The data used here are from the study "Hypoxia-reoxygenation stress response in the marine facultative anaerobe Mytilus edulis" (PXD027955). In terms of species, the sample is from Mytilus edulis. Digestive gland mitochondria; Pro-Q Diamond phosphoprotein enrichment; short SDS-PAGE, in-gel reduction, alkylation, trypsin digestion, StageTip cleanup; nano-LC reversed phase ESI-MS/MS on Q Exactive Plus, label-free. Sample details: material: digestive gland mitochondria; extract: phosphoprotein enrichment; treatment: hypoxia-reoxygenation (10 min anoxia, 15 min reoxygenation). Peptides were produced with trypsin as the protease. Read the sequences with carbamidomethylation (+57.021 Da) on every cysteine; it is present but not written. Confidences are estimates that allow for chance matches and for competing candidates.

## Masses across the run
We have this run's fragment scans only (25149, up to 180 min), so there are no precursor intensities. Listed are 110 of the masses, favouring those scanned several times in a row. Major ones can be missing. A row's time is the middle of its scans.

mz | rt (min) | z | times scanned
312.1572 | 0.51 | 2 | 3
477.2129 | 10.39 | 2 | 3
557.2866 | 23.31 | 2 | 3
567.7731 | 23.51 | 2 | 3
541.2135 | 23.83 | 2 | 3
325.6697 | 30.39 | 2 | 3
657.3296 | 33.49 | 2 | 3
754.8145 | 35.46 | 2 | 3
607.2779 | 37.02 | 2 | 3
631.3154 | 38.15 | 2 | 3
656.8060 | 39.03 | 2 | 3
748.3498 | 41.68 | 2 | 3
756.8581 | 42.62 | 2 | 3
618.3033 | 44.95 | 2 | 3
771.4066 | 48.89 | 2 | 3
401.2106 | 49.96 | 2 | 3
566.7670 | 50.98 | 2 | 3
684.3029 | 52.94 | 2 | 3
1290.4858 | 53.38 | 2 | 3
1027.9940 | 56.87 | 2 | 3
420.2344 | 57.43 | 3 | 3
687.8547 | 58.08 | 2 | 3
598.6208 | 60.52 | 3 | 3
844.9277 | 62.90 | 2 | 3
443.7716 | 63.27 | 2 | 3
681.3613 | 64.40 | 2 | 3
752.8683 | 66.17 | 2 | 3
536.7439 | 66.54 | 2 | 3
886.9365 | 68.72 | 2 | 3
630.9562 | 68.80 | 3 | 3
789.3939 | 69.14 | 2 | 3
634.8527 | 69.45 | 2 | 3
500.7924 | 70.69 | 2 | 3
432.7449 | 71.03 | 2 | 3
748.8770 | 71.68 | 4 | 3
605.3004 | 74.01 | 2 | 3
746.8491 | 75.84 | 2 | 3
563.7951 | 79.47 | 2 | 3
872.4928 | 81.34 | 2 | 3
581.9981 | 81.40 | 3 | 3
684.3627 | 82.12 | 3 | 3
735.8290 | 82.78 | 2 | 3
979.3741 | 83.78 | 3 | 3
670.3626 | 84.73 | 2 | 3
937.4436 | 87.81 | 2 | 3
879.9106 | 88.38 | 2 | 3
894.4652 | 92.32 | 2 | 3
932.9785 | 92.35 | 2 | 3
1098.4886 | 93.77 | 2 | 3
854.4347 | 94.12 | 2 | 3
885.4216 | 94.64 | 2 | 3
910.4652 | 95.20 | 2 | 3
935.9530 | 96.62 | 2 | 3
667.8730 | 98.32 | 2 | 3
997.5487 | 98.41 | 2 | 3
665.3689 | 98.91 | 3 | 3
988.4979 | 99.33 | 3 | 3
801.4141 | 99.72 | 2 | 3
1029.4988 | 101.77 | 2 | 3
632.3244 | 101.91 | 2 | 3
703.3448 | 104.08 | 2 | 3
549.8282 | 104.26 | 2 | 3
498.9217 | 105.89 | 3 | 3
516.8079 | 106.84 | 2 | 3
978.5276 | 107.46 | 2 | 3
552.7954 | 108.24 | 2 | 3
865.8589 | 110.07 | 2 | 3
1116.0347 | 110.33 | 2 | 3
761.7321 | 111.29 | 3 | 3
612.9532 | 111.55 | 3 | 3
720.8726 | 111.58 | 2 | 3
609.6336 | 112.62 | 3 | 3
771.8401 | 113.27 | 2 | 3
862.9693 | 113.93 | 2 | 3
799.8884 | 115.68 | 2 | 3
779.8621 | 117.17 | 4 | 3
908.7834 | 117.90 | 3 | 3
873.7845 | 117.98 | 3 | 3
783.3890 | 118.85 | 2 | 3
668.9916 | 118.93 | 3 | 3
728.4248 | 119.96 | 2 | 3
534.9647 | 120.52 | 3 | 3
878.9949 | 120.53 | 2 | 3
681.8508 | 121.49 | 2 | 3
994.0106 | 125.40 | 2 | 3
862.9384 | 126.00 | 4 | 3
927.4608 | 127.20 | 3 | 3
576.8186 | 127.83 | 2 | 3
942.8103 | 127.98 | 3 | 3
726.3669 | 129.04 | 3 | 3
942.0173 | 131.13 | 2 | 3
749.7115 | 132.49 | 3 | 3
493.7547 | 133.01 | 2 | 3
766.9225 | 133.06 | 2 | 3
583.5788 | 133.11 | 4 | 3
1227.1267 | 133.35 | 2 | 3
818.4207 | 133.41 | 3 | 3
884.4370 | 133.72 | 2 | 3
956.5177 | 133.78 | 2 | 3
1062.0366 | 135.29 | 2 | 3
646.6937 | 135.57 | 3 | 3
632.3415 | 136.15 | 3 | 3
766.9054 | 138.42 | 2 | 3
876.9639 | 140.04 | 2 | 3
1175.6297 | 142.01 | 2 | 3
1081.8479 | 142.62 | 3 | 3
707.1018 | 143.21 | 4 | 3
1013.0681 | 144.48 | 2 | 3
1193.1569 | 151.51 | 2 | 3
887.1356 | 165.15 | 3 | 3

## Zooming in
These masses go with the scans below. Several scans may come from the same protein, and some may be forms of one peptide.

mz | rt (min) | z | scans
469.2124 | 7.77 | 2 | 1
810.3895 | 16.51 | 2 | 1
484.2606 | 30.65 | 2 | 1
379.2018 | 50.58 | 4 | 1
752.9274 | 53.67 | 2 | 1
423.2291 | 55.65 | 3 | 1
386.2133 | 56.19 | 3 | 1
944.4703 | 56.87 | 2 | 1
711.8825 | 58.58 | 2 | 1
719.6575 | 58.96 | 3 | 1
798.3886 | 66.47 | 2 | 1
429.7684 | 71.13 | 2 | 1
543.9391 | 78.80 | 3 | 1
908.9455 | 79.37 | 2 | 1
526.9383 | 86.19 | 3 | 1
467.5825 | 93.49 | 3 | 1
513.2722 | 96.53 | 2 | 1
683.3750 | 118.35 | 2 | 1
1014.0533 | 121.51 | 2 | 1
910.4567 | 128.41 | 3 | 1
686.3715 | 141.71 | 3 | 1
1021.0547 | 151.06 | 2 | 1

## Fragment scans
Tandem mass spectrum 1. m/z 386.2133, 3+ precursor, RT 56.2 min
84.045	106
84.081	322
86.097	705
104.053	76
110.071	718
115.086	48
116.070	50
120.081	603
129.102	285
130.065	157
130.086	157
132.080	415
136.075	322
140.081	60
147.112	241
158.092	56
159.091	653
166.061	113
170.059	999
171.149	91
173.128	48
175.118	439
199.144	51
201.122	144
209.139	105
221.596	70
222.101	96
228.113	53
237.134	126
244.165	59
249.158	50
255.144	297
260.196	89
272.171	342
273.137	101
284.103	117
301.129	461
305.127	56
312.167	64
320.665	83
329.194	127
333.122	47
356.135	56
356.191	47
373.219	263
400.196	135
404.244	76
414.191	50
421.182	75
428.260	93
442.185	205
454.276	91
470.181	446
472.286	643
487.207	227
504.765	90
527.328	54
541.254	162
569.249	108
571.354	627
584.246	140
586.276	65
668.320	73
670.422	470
Ions assigned: imm H at 110.07 | imm Y at 136.08 | y1-17 at 158.09 | imm W at 159.09 | y1 at 175.12 | y2-17 at 255.14 | y2 at 272.17 | y3-17 at 356.19 | y3 at 373.22 | internal YHV at 400.20 | y7(2+) at 404.24 | y4-18 at 454.28 | y4 at 472.29 | b3 at 487.21 | y5 at 571.35 | b4 at 586.28 | y6 at 670.42
Best hit: WYHVVVTPR
Match confidence: 99%

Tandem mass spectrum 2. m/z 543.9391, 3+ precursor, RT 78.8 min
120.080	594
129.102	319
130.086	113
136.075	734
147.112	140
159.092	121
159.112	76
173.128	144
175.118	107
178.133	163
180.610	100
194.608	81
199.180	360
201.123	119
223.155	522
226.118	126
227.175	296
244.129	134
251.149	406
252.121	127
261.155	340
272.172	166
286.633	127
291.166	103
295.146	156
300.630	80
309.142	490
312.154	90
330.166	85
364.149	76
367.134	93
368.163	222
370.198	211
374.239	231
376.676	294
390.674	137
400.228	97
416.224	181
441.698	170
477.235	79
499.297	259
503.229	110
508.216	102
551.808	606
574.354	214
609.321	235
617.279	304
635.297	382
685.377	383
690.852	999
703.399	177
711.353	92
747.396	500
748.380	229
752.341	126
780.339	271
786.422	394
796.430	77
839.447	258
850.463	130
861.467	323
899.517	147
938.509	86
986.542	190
Ions assigned: imm F at 120.08 | y1-18 at 129.10 | y1-17 at 130.09 | imm Y at 136.08 | y1 at 147.11 | internal SL-28 at 173.13 | b3(2+) at 194.61 | internal LI-28 at 199.18 | internal SL at 201.12 | a2 at 223.16 | internal LI at 227.18 | y2-17 at 244.13 | b2 at 251.15 | b4(2+) at 252.12 | y2 at 261.16 | b5-17(2+) at 300.63 | b5(2+) at 309.14 | internal ESL-18 at 312.15 | internal ESL at 330.17 | internal FES at 364.15 | internal HDN at 367.13 | b3-18 at 370.20 | y3 at 374.24 | b6(2+) at 390.67 | internal FESL at 477.24 | y5 at 574.35 | b5 at 617.28 | y6 at 703.40 | a6 at 752.34 | b6 at 780.34 | y7 at 850.46
Best hit: HIHDNYFESLINK
Match confidence: 99%

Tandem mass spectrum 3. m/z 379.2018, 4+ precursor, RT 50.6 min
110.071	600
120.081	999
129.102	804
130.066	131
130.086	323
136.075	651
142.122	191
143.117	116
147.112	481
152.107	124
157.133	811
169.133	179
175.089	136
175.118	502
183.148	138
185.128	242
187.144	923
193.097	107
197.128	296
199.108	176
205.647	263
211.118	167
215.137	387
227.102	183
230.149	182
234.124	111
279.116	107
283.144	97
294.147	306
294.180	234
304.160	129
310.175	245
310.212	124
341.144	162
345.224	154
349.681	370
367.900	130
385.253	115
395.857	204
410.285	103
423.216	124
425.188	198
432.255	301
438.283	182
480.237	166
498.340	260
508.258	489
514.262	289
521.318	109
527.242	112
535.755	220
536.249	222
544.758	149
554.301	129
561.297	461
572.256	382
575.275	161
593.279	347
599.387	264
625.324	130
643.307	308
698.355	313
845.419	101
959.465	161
Ions assigned: imm H at 110.07 | imm F at 120.08 | y1 at 175.12 | a2 at 187.14 | b2-18 at 197.13 | internal PE-28 at 199.11 | b2 at 215.14 | internal PE at 227.10 | y2 at 304.16 | b3-18 at 310.21 | internal PEN at 341.14 | y5(2+) at 349.68 | y9(3+) at 395.86 | y6(2+) at 423.22 | y3 at 432.26 | y7(2+) at 480.24 | y8-18(2+) at 535.76 | y8-17(2+) at 536.25 | y8(2+) at 544.76 | y4 at 561.30 | y9(2+) at 593.28 | y5 at 698.36 | y6 at 845.42 | y7 at 959.47
Best hit: LTLPENFHEKER at M+1
Match confidence: 99%

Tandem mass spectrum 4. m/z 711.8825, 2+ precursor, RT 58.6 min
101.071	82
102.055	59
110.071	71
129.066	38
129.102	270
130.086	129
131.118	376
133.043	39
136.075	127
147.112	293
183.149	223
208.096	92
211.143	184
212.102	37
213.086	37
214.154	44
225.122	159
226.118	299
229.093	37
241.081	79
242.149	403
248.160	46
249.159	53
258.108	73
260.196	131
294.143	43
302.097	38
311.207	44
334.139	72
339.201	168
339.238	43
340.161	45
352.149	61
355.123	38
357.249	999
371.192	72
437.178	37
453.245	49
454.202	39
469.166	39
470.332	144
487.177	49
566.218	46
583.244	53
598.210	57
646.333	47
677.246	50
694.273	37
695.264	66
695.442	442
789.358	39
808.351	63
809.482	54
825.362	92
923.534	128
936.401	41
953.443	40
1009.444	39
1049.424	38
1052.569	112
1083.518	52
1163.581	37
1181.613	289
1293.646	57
Ions assigned: imm Q at 101.07 | imm E at 102.06 | y1-18 at 129.10 | y1-17 at 130.09 | y1 at 147.11 | internal IP-28 at 183.15 | internal IP at 211.14 | internal NP at 212.10 | a2 at 214.15 | b2-17 at 225.12 | internal PQ at 226.12 | internal NN at 229.09 | b2 at 242.15 | internal QE at 258.11 | y2 at 260.20 | internal PQI at 339.20 | y3-18 at 339.24 | internal NPQ at 340.16 | y3 at 357.25 | b3 at 371.19 | internal NPQI at 453.25 | internal NNPQ at 454.20 | y4 at 470.33 | internal EENN at 487.18 | y11-18(2+) at 646.33 | y6 at 695.44 | b7-17 at 808.35 | y7 at 809.48 | y8 at 923.53 | b8-17 at 936.40 | y9 at 1052.57 | y10 at 1181.61
Best hit: LQEENNPQIPLK
Match confidence: 99%

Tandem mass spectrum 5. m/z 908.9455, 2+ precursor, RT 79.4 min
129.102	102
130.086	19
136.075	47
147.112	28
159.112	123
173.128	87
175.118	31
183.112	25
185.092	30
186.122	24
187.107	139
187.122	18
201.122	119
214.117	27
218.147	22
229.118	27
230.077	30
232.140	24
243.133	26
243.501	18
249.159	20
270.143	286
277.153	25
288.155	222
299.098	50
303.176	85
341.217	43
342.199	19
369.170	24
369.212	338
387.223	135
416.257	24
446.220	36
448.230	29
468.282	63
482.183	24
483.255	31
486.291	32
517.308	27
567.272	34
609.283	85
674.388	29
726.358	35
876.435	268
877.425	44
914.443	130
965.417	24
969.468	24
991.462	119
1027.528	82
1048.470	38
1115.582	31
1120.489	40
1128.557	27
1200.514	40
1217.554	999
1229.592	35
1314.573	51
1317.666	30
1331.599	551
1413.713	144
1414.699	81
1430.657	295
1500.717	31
Ions assigned: a2 at 159.11 | internal VT-28 at 173.13 | y1 at 175.12 | internal VT-18 at 183.11 | internal VN-28 at 186.12 | b2 at 187.11 | internal VT at 201.12 | internal VN at 214.12 | internal DN at 230.08 | y2 at 232.14 | b3-18 at 270.14 | b3 at 288.16 | y3 at 303.18 | b4-18 at 369.21 | b4 at 387.22 | y4 at 416.26 | b5-18 at 468.28 | b5 at 486.29 | y5 at 517.31 | y11(2+) at 609.28 | y8 at 876.44 | y9 at 991.46 | y10 at 1120.49 | y11-17 at 1200.51 | y11 at 1217.55 | y12-17 at 1314.57 | y12 at 1331.60 | y13 at 1430.66
Best hit: SVTVVNPEDNMNTIAGR
Match confidence: 99%

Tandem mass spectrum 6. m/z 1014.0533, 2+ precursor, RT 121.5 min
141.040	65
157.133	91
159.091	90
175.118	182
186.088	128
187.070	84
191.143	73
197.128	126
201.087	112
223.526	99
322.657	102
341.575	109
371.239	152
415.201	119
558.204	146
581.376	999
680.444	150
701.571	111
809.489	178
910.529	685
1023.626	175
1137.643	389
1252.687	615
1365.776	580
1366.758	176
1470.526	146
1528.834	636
Ions assigned: a2 at 157.13 | y1 at 175.12 | internal GQ at 186.09 | internal EG at 187.07 | internal VP at 197.13 | internal AE at 201.09 | y3 at 371.24 | y5 at 581.38 | y6 at 680.44 | y7 at 809.49 | y8 at 910.53 | y9 at 1023.63 | y11 at 1252.69 | y12 at 1365.78 | y13 at 1528.83
Best hit: LAEGQYLDNLTEVPLPVR
Match confidence: 90%

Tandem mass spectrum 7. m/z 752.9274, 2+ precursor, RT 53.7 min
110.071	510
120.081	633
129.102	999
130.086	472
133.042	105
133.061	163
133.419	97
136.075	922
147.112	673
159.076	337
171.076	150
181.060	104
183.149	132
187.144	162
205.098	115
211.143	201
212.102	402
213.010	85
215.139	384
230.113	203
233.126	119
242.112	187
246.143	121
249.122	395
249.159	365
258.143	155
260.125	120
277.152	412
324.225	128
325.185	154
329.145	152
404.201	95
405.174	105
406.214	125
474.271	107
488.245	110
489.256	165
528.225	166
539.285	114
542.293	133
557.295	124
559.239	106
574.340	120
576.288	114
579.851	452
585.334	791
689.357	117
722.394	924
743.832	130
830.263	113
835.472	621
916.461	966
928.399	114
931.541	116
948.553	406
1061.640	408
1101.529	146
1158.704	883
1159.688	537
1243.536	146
Ions assigned: imm H at 110.07 | y1-18 at 129.10 | y1-17 at 130.09 | y1 at 147.11 | b2 at 159.08 | internal PL-28 at 183.15 | internal PL at 211.14 | b3-18 at 242.11 | b3 at 260.13 | internal PLI at 324.23 | b4-18 at 329.15 | b6-18 at 539.29 | b6 at 557.30 | y11(2+) at 579.85 | y6 at 585.33 | y7 at 722.39 | y8 at 835.47 | y9-17 at 931.54 | y9 at 948.55 | y10 at 1061.64 | y11 at 1158.70
Best hit: TGTSPLIIHGNGPIK
Match confidence: 99%

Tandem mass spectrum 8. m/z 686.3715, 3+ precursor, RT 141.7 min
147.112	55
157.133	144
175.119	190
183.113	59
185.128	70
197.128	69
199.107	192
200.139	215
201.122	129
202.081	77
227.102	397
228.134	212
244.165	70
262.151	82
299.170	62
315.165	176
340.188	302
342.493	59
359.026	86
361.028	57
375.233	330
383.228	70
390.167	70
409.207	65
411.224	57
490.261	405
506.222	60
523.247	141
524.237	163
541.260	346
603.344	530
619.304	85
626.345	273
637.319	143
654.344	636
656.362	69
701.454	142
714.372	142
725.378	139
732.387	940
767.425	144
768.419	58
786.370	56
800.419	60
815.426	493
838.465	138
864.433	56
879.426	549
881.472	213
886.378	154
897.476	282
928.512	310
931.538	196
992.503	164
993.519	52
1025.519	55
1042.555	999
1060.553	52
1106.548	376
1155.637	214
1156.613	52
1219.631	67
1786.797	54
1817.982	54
Ions assigned: a2 at 157.13 | y1 at 175.12 | b2 at 185.13 | y2 at 262.15 | internal ISN at 315.17 | internal PEI at 340.19 | y3 at 375.23 | a4 at 383.23 | internal LM[Oxidation]E at 390.17 | b4 at 411.22 | y4 at 490.26 | internal PEISN at 541.26 | y5 at 603.34 | internal PEISNL at 654.34 | y6-18 at 714.37 | b7 at 725.38 | y6 at 732.39 | y14-17(2+) at 815.43 | b8 at 838.47 | y7 at 879.43 | y8-64 at 928.51 | y8 at 992.50 | y9-64 at 1042.56 | y9 at 1106.55 | y10-64 at 1155.64 | y10 at 1219.63
Best hit: IAPEISNLINLM[Oxidation]ELDISR
Match confidence: 99%

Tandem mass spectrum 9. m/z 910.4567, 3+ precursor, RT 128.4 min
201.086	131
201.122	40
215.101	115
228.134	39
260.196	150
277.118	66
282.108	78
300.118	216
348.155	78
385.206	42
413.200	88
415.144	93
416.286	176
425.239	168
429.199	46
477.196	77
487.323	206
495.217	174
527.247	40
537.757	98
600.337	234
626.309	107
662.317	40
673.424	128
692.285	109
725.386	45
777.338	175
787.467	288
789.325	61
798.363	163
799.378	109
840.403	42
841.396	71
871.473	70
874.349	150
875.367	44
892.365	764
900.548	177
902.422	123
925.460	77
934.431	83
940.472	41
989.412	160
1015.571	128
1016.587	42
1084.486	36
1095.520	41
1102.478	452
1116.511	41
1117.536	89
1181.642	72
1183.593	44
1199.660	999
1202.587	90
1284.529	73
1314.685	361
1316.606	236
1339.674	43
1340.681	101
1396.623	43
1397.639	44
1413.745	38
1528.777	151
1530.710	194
Ions assigned: b2 at 201.09 | internal VD at 215.10 | internal IN at 228.13 | y2 at 260.20 | internal EF at 277.12 | internal DPS-18 at 282.11 | internal DPS at 300.12 | b3 at 348.16 | internal PSDI at 413.20 | internal DPSD at 415.14 | y4 at 416.29 | internal DPLV at 425.24 | internal VDVD at 429.20 | b4 at 477.20 | y5 at 487.32 | b9(2+) at 495.22 | internal PSDIN at 527.25 | y12(2+) at 600.34 | b6 at 662.32 | y7 at 673.42 | b7 at 777.34 | y8 at 787.47 | b8-18 at 874.35 | b8 at 892.37 | y9 at 900.55 | b9 at 989.41 | y10 at 1015.57 | b10-18 at 1084.49 | y12-18 at 1181.64 | y12 at 1199.66 | y13 at 1314.69 | b12 at 1316.61 | b13-18 at 1397.64 | y14 at 1413.75 | y15 at 1528.78 | b14 at 1530.71
Best hit: AEFEKGDDPLVDVDPSDINSVAGVLK
Match confidence: 99%

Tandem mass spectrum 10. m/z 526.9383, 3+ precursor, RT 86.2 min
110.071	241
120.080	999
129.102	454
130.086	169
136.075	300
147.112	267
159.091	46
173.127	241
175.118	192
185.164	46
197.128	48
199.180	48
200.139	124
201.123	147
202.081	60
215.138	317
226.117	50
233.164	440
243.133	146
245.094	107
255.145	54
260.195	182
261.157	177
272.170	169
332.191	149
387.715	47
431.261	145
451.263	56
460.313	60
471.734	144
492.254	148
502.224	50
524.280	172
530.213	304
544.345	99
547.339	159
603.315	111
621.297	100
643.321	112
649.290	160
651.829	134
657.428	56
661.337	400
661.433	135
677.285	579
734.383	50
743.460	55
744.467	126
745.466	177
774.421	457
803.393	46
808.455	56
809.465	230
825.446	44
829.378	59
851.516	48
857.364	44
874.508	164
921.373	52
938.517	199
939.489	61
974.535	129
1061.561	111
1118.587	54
Ions assigned: imm F at 120.08 | y1-18 at 129.10 | y1-17 at 130.09 | y1 at 147.11 | y2 at 261.16 | y3 at 332.19 | y4 at 431.26 | y8(2+) at 451.26 | a4 at 502.22 | b4 at 530.21 | y5 at 544.35 | a5 at 649.29 | y6 at 657.43 | b5 at 677.29 | b7 at 921.37
Best hit: DREEFPM[Oxidation]ILVANK at M+1
Match confidence: 99%

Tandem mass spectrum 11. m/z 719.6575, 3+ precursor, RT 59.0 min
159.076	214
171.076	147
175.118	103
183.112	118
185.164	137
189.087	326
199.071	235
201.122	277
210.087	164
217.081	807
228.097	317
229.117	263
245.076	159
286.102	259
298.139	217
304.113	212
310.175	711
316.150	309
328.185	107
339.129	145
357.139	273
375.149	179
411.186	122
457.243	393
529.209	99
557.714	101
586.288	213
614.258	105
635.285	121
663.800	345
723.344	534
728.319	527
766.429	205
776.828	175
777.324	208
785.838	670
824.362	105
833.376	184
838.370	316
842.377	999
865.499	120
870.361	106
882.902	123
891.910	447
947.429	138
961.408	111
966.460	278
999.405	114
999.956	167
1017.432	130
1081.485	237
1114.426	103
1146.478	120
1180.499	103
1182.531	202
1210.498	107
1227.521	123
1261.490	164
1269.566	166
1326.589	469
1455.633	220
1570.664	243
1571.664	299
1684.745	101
Ions assigned: b2 at 159.08 | internal ST-18 at 171.08 | internal ST at 189.09 | internal SE-18 at 199.07 | internal EV-28 at 201.12 | internal SE at 217.08 | b3-18 at 228.10 | internal EV at 229.12 | internal DE at 245.08 | internal SSE-18 at 286.10 | internal SEV-18 at 298.14 | internal SSE at 304.11 | y2 at 310.18 | internal SEV at 316.15 | internal VLD at 328.19 | b4-18 at 357.14 | b4 at 375.15 | y3 at 457.24 | y4 at 586.29 | y10(2+) at 635.29 | y11(2+) at 663.80 | y5 at 723.34 | y12(2+) at 728.32 | y13-18(2+) at 776.83 | y13-18(2+) 13C at 777.32 | y13(2+) at 785.84 | y14-18(2+) at 833.38 | y6 at 838.37 | y14(2+) at 842.38 | y15-18(2+) at 882.90 | y15(2+) at 891.91 | y16-18(2+) at 947.43 | y7 at 966.46 | y17(2+) at 999.96 | y8 at 1081.49 | y9 at 1182.53 | y10 at 1269.57 | y11 at 1326.59 | y12 at 1455.63 | y13 at 1570.66 | b15 at 1571.66
Best hit: ASSEVLDEGSTDKDHEFYK
Match confidence: 99%

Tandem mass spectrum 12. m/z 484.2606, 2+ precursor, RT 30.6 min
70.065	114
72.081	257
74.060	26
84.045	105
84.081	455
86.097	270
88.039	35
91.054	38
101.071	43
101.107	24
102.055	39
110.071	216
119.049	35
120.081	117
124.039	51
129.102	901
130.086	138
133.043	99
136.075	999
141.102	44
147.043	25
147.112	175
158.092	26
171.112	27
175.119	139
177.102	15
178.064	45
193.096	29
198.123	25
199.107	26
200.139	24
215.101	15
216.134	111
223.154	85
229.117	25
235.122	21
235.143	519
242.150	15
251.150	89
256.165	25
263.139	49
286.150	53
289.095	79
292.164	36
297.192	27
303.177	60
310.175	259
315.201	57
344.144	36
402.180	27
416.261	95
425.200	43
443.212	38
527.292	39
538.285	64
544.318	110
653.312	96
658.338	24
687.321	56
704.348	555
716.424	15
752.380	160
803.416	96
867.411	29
Ions assigned: imm V at 72.08 | imm K-17 at 84.08 | imm L/I at 86.10 | imm D at 88.04 | imm K at 101.11 | y1-18 at 129.10 | y1-17 at 130.09 | imm Y at 136.08 | y1 at 147.11 | b2-18 at 198.12 | b2-17 at 199.11 | b2 at 216.13 | y2-18 at 292.16 | b3-18 at 297.19 | y2 at 310.18 | b3 at 315.20 | internal DLD at 344.14 | y3 at 425.20 | internal VDLD at 443.21 | y4 at 538.29 | y5 at 653.31 | b6 at 658.34 | y6 at 752.38
Best hit: SKVDLDYK
Match confidence: 40%
Could also be: SKVDLYDK 30%; other 30%
The order of two neighbouring residues is in doubt.

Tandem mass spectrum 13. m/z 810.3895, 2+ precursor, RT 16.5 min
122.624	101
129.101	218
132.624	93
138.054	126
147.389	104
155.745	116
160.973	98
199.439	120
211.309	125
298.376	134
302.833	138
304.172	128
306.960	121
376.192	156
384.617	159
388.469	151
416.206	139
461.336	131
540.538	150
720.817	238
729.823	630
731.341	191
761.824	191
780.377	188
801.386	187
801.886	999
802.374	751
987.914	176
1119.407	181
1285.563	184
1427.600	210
Ions assigned: y3 at 376.19 | y6 at 731.34 | precursor-18(2+) at 801.39 | precursor-17(2+) at 801.89
Best hit: KFQAEERPEENSR
Match confidence: 60%
Could also be: other 40%

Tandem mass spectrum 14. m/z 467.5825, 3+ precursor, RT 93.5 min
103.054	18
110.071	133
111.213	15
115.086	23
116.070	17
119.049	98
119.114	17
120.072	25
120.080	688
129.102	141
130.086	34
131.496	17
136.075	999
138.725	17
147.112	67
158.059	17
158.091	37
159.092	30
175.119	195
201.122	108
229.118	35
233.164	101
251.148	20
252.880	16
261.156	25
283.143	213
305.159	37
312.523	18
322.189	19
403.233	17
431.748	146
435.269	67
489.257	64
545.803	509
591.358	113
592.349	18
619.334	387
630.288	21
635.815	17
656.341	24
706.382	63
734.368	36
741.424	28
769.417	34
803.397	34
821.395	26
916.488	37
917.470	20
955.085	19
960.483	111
Ions assigned: imm F at 120.08 | imm Y at 136.08 | y1-17 at 158.09 | y1 at 175.12 | internal ID-28 at 201.12 | internal ID at 229.12 | internal FI-28 at 233.16 | internal FI at 261.16 | a2 at 283.14 | y2-17 at 305.16 | y2 at 322.19 | y7(2+) at 431.75 | y3 at 435.27 | y8(2+) at 489.26 | y9(2+) at 545.80 | y5 at 591.36 | y10(2+) at 619.33 | y6 at 706.38 | y8-17 at 960.48
Best hit: YFIDRDGVLFR
Match confidence: 99%

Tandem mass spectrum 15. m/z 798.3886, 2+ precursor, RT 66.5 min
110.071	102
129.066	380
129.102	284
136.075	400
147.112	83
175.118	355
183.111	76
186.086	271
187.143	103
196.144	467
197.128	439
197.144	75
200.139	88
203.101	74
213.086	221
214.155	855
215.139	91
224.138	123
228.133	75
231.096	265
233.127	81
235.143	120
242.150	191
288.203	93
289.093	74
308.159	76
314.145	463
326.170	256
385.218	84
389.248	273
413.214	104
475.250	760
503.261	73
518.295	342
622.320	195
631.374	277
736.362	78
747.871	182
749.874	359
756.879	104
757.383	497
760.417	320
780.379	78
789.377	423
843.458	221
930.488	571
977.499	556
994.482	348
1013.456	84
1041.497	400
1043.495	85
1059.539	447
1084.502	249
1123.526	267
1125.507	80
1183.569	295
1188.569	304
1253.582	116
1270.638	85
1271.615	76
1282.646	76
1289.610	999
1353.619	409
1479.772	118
Ions assigned: y1-18 at 129.10 | imm Y at 136.08 | y1 at 147.11 | b2 at 186.09 | b3 at 314.15 | a4 at 385.22 | b4 at 413.21 | y5 at 475.25 | y6 at 622.32 | y7 at 736.36 | precursor-18(2+) at 789.38 | y9 at 1013.46 | y10 at 1084.50 | y11 at 1183.57 | y12 at 1282.65
Best hit: GQQVVANYNFPGSSK
Match confidence: 90%
Apparently also in the isolation window: QITEESM[Oxidation]EIETIR, charge 2, m/z 797.89; its peaks: y1 at 175.12 | b2 at 242.15 | y2 at 288.20 | y3 at 389.25 | y4 at 518.30 | y5 at 631.37 | y6 at 760.42 | y8 at 994.48 | y9 at 1123.53 | y11 at 1353.62

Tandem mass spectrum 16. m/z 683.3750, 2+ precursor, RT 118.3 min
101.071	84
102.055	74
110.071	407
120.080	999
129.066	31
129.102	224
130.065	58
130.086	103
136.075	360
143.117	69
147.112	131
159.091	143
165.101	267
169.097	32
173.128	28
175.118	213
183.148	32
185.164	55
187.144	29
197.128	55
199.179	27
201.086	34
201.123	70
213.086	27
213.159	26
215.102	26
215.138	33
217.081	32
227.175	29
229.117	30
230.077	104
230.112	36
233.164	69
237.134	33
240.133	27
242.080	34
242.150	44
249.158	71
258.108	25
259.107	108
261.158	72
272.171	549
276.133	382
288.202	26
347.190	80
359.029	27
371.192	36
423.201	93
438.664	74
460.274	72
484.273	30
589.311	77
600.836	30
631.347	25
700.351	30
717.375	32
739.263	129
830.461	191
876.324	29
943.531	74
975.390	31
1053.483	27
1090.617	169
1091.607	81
Ions assigned: imm Q at 101.07 | imm E at 102.06 | imm F at 120.08 | y1-18 at 129.10 | y1-17 at 130.09 | y1 at 147.11 | b2-17 at 259.11 | b2 at 276.13 | y3 at 347.19 | internal LQE at 371.19 | b3 at 423.20 | y4 at 460.27 | internal ILQE at 484.27 | y5 at 589.31 | y10-18(2+) at 600.84 | y6-17 at 700.35 | y6 at 717.38 | y7 at 830.46 | y8 at 943.53 | y9 at 1090.62
Best hit: FQFILQEIAEK
Match confidence: 99%

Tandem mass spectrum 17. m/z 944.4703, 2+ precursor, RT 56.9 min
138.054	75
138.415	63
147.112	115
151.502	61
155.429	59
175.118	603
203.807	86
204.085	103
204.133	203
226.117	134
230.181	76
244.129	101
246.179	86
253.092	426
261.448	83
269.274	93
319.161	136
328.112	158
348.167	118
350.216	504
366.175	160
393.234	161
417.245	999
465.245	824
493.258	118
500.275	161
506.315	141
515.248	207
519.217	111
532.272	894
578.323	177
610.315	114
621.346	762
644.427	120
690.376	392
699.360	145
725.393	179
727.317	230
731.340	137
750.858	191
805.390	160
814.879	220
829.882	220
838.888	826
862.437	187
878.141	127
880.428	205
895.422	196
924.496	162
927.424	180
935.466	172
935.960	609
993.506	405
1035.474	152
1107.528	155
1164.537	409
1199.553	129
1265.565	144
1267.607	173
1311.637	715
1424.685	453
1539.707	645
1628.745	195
Ions assigned: none
Best hit: none found

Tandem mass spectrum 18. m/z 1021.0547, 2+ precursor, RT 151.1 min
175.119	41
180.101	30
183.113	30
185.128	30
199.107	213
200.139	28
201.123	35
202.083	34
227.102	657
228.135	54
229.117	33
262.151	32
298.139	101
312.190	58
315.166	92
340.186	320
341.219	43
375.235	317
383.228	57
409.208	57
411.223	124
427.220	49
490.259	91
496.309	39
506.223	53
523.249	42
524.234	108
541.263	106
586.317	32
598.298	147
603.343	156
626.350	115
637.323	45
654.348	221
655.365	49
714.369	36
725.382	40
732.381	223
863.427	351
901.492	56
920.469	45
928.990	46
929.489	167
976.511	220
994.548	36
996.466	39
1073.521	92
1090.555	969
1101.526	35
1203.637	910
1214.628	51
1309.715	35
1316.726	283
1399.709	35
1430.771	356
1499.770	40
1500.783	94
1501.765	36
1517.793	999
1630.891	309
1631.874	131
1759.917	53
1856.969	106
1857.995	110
Compared with scan 8, the neutral mass is about 16.00 Da lighter. Recurring here: that scan's b4, b7, y1, y2, y3, y4, y5 and y6. Moved by the same mass: that scan's y7 to 863.43, y8 to 976.51, y9 to 1090.56, y10 to 1203.64.
Ions assigned: y1 at 175.12 | internal IS-18 at 183.11 | b2 at 185.13 | internal PE-28 at 199.11 | internal NL-28 at 200.14 | internal IS at 201.12 | internal SN at 202.08 | internal PE at 227.10 | internal NL at 228.14 | internal LD at 229.12 | y2 at 262.15 | internal APE at 298.14 | internal ISN at 315.17 | internal PEI at 340.19 | internal NLI at 341.22 | y3 at 375.24 | a4 at 383.23 | b4 at 411.22 | internal PEIS at 427.22 | y4 at 490.26 | internal PEISN at 541.26 | y5-17 at 586.32 | y5 at 603.34 | internal PEISNL at 654.35 | y6-18 at 714.37 | b7 at 725.38 | y6 at 732.38 | y7 at 863.43 | y16-17(2+) at 920.47 | y16(2+) at 928.99 | y8 at 976.51 | y9-17 at 1073.52 | y9 at 1090.56 | y10 at 1203.64 | b12 at 1309.72 | y11 at 1316.73 | y12 at 1430.77 | y13-18 at 1499.77 | y13-17 at 1500.78 | y13 at 1517.79 | y14 at 1630.89 | y15 at 1759.92 | y16 at 1856.97
Best hit: IAPEISNLINLMELDISR
Match confidence: 99%

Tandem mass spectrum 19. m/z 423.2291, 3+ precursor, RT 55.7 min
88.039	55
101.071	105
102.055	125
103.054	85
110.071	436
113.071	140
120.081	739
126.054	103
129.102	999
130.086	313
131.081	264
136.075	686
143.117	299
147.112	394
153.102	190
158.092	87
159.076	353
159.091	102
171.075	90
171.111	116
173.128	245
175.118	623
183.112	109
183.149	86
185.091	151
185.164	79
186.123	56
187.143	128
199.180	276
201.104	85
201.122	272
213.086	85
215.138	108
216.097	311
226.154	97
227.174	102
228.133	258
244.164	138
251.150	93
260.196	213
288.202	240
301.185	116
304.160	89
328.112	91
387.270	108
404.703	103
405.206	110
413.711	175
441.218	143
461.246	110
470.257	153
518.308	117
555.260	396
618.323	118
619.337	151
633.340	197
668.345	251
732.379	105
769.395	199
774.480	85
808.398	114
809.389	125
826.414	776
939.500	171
Ions assigned: imm E at 102.06 | imm H at 110.07 | a2 at 131.08 | y1-17 at 158.09 | b2 at 159.08 | y1 at 175.12 | b3 at 216.10 | internal GGL at 228.13 | y2 at 304.16 | y7-18(2+) at 404.70 | y7(2+) at 413.71 | y3 at 441.22 | y8-18(2+) at 461.25 | y8(2+) at 470.26 | y4 at 555.26 | y5 at 668.35 | y6 at 769.40 | y7-18 at 808.40 | y7-17 at 809.39 | y7 at 826.41 | y8 at 939.50
Best hit: TGGLLGTLNHER
Match confidence: 99%

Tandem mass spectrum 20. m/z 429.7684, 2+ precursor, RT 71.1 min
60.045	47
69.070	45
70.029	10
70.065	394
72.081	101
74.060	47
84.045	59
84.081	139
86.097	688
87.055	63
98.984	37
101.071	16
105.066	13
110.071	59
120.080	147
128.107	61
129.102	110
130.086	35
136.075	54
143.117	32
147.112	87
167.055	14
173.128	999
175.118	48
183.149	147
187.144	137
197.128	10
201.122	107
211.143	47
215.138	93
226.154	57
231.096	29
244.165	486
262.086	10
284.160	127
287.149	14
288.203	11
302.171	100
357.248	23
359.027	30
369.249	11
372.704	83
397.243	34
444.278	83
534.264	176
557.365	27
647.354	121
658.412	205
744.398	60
Ions assigned: a1 at 60.05 | imm P at 70.07 | imm T at 74.06 | imm K-17 at 84.08 | imm L/I at 86.10 | y1-18 at 129.10 | y1-17 at 130.09 | y1 at 147.11 | a2 at 173.13 | internal LP-28 at 183.15 | internal IT-28 at 187.14 | internal IT-18 at 197.13 | b2 at 201.12 | internal LP at 211.14 | internal IT at 215.14 | y2-18 at 226.15 | y2 at 244.17 | b3-18 at 284.16 | b3 at 302.17 | y3 at 357.25 | b4-18 at 397.24 | y4 at 444.28 | y5 at 557.37 | y6 at 658.41
Best hit: SITISLPK
Match confidence: 99%

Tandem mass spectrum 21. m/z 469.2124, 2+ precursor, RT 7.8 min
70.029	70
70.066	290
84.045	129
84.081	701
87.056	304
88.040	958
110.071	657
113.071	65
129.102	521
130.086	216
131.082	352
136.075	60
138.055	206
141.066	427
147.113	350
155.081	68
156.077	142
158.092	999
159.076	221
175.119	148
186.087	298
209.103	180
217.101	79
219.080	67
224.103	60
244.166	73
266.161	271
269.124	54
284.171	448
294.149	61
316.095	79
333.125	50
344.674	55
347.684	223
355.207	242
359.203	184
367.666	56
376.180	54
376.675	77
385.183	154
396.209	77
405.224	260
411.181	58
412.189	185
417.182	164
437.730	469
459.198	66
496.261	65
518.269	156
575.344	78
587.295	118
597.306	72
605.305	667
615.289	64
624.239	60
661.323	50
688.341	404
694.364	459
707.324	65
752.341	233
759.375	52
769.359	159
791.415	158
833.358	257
Ions assigned: imm K-17 at 84.08 | a1 at 87.06 | imm H at 110.07 | y1-18 at 129.10 | y1-17 at 130.09 | imm Y at 136.08 | y1 at 147.11 | a2 at 158.09 | b2 at 186.09 | y2-18 at 266.16 | b3-64 at 269.12 | y2 at 284.17 | y5-18(2+) at 294.15 | b3-17 at 316.10 | b3 at 333.13 | y6-64(2+) at 344.67 | y3 at 355.21 | y6-18(2+) at 367.67 | y6(2+) at 376.68 | y7(2+) at 412.19 | internal SYAH at 459.20 | y4 at 518.27 | y5-18 at 587.30 | y5 at 605.31 | y6-64 at 688.34 | y6 at 752.34 | y7-64 at 759.38
Best hit: NAM[Oxidation]SYAHK
Match confidence: 99%
Apparently also in the isolation window: M[Oxidation]PPTHPSR, charge 2, m/z 469.73; its peaks: y1 at 175.12 | y3 at 359.20 | y4 at 496.26 | y5 at 597.31 | y6 at 694.36 | y7 at 791.42

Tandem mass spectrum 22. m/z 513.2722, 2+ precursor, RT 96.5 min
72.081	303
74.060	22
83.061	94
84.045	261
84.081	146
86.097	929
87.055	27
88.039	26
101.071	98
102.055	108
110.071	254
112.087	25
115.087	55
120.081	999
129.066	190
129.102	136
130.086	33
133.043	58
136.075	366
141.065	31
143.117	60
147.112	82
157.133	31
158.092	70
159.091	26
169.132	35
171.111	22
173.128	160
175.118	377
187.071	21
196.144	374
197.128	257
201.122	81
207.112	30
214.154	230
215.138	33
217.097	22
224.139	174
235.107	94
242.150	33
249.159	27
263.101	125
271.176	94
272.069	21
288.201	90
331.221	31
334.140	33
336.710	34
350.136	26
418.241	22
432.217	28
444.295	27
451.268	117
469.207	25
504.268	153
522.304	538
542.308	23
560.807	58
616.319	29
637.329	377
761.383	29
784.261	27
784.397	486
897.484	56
Ions assigned: imm Q-17 at 84.05 | imm L/I at 86.10 | imm D at 88.04 | a1 at 101.07 | imm R-17 at 112.09 | imm F at 120.08 | imm Y at 136.08 | y1-17 at 158.09 | y1 at 175.12 | internal DA at 187.07 | internal AY-28 at 207.11 | a2 at 214.15 | b2-18 at 224.14 | internal AY at 235.11 | b2 at 242.15 | internal FD at 263.10 | y2-17 at 271.18 | y2 at 288.20 | internal FDA at 334.14 | internal DAY at 350.14 | y3 at 451.27 | precursor-18(2+) at 504.27 | y4 at 522.30 | y5 at 637.33 | y6 at 784.40 | y7 at 897.48
Best hit: QLFDAYLR
Match confidence: 99%

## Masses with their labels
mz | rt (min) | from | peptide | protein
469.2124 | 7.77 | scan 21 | NAM[Oxidation]SYAHK | Severin,Gelsolin-like protein 2,Gelsolin-like protein 1 (A0A8S3SJC9)
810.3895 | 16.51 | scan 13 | KFQAEERPEENSR (uncertain) | RRAS2 (A0A8S3QG56), if the peptide is right
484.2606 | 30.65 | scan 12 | SKVDLDYK (only a guess) | -
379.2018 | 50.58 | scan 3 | LTLPENFHEKER at M+1 | KCTD8_12_16 (A0A8S3TDT5)
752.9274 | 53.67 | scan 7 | TGTSPLIIHGNGPIK | procollagen-lysine 5-dioxygenase (A0A8S3T3L8)
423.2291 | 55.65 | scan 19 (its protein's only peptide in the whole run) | TGGLLGTLNHER | VWFD domain-containing protein (A0A8S3S1P3) (rests on one peptide)
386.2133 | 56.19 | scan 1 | WYHVVVTPR | Large ribosomal subunit protein bL28m (A0A8S3TXT4)
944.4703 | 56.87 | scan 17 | unlabelled | -
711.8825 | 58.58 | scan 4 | LQEENNPQIPLK | Large ribosomal subunit protein bL28m (A0A8S3TXT4)
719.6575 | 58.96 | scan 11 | ASSEVLDEGSTDKDHEFYK | Severin,Gelsolin-like protein 2,Gelsolin-like protein 1 (A0A8S3SJC9)
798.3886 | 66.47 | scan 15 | GQQVVANYNFPGSSK | Tyrosine-protein kinase (A0A8S3PZU0)
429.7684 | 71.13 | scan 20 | SITISLPK | KCTD8_12_16 (A0A8S3TDT5)
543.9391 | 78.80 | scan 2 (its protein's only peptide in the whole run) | HIHDNYFESLINK | SLC39A14 (A0A8S3V1V2) (rests on one peptide)
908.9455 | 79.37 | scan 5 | SVTVVNPEDNMNTIAGR | procollagen-lysine 5-dioxygenase (A0A8S3T3L8)
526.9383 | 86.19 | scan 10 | DREEFPM[Oxidation]ILVANK at M+1 | RRAS2 (A0A8S3QG56)
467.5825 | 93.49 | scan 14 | YFIDRDGVLFR | KCTD8_12_16 (A0A8S3TDT5)
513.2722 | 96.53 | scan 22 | QLFDAYLR | ABCB8 (A0A8S3TLP8)
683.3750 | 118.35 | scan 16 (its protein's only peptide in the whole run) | FQFILQEIAEK | LtaE (A0A8S3RGH4) (rests on one peptide)
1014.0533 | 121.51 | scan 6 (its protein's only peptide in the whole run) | LAEGQYLDNLTEVPLPVR | Anion exchange protein (A0A8S3Q8I7) (rests on one peptide)
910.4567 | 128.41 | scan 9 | AEFEKGDDPLVDVDPSDINSVAGVLK | SRGAP (A0A8S3SLG4)
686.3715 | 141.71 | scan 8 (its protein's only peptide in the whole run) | IAPEISNLINLM[Oxidation]ELDISR | SCRIB (A0A8S3QBG6) (rests on one peptide)
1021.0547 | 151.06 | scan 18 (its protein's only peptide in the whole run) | IAPEISNLINLMELDISR | SCRIB (A0A8S3QBG6) (rests on one peptide)

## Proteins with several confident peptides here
- Scans 1 and 4: 2 peptides of Large ribosomal subunit protein bL28m (MEDL_50776, A0A8S3TXT4). These scans cover residues 154-162 and 248-259 of its 333 residues.
- Scans 3, 14 and 20: 3 peptides of KCTD8_12_16 (MEDL_44680, A0A8S3TDT5). These scans cover residues 56-66, 77-88 and 104-111 of its 259 residues.
- Scans 5 and 7: 2 peptides of procollagen-lysine 5-dioxygenase (MEDL_38229, A0A8S3T3L8). These scans cover residues 232-246 and 345-361 of its 891 residues.
- Scans 11 and 21: 2 peptides of Severin,Gelsolin-like protein 2,Gelsolin-like protein 1 (MEDL_30708, A0A8S3SJC9). These scans cover residues 961-979 and 1056-1063 of its 1093 residues.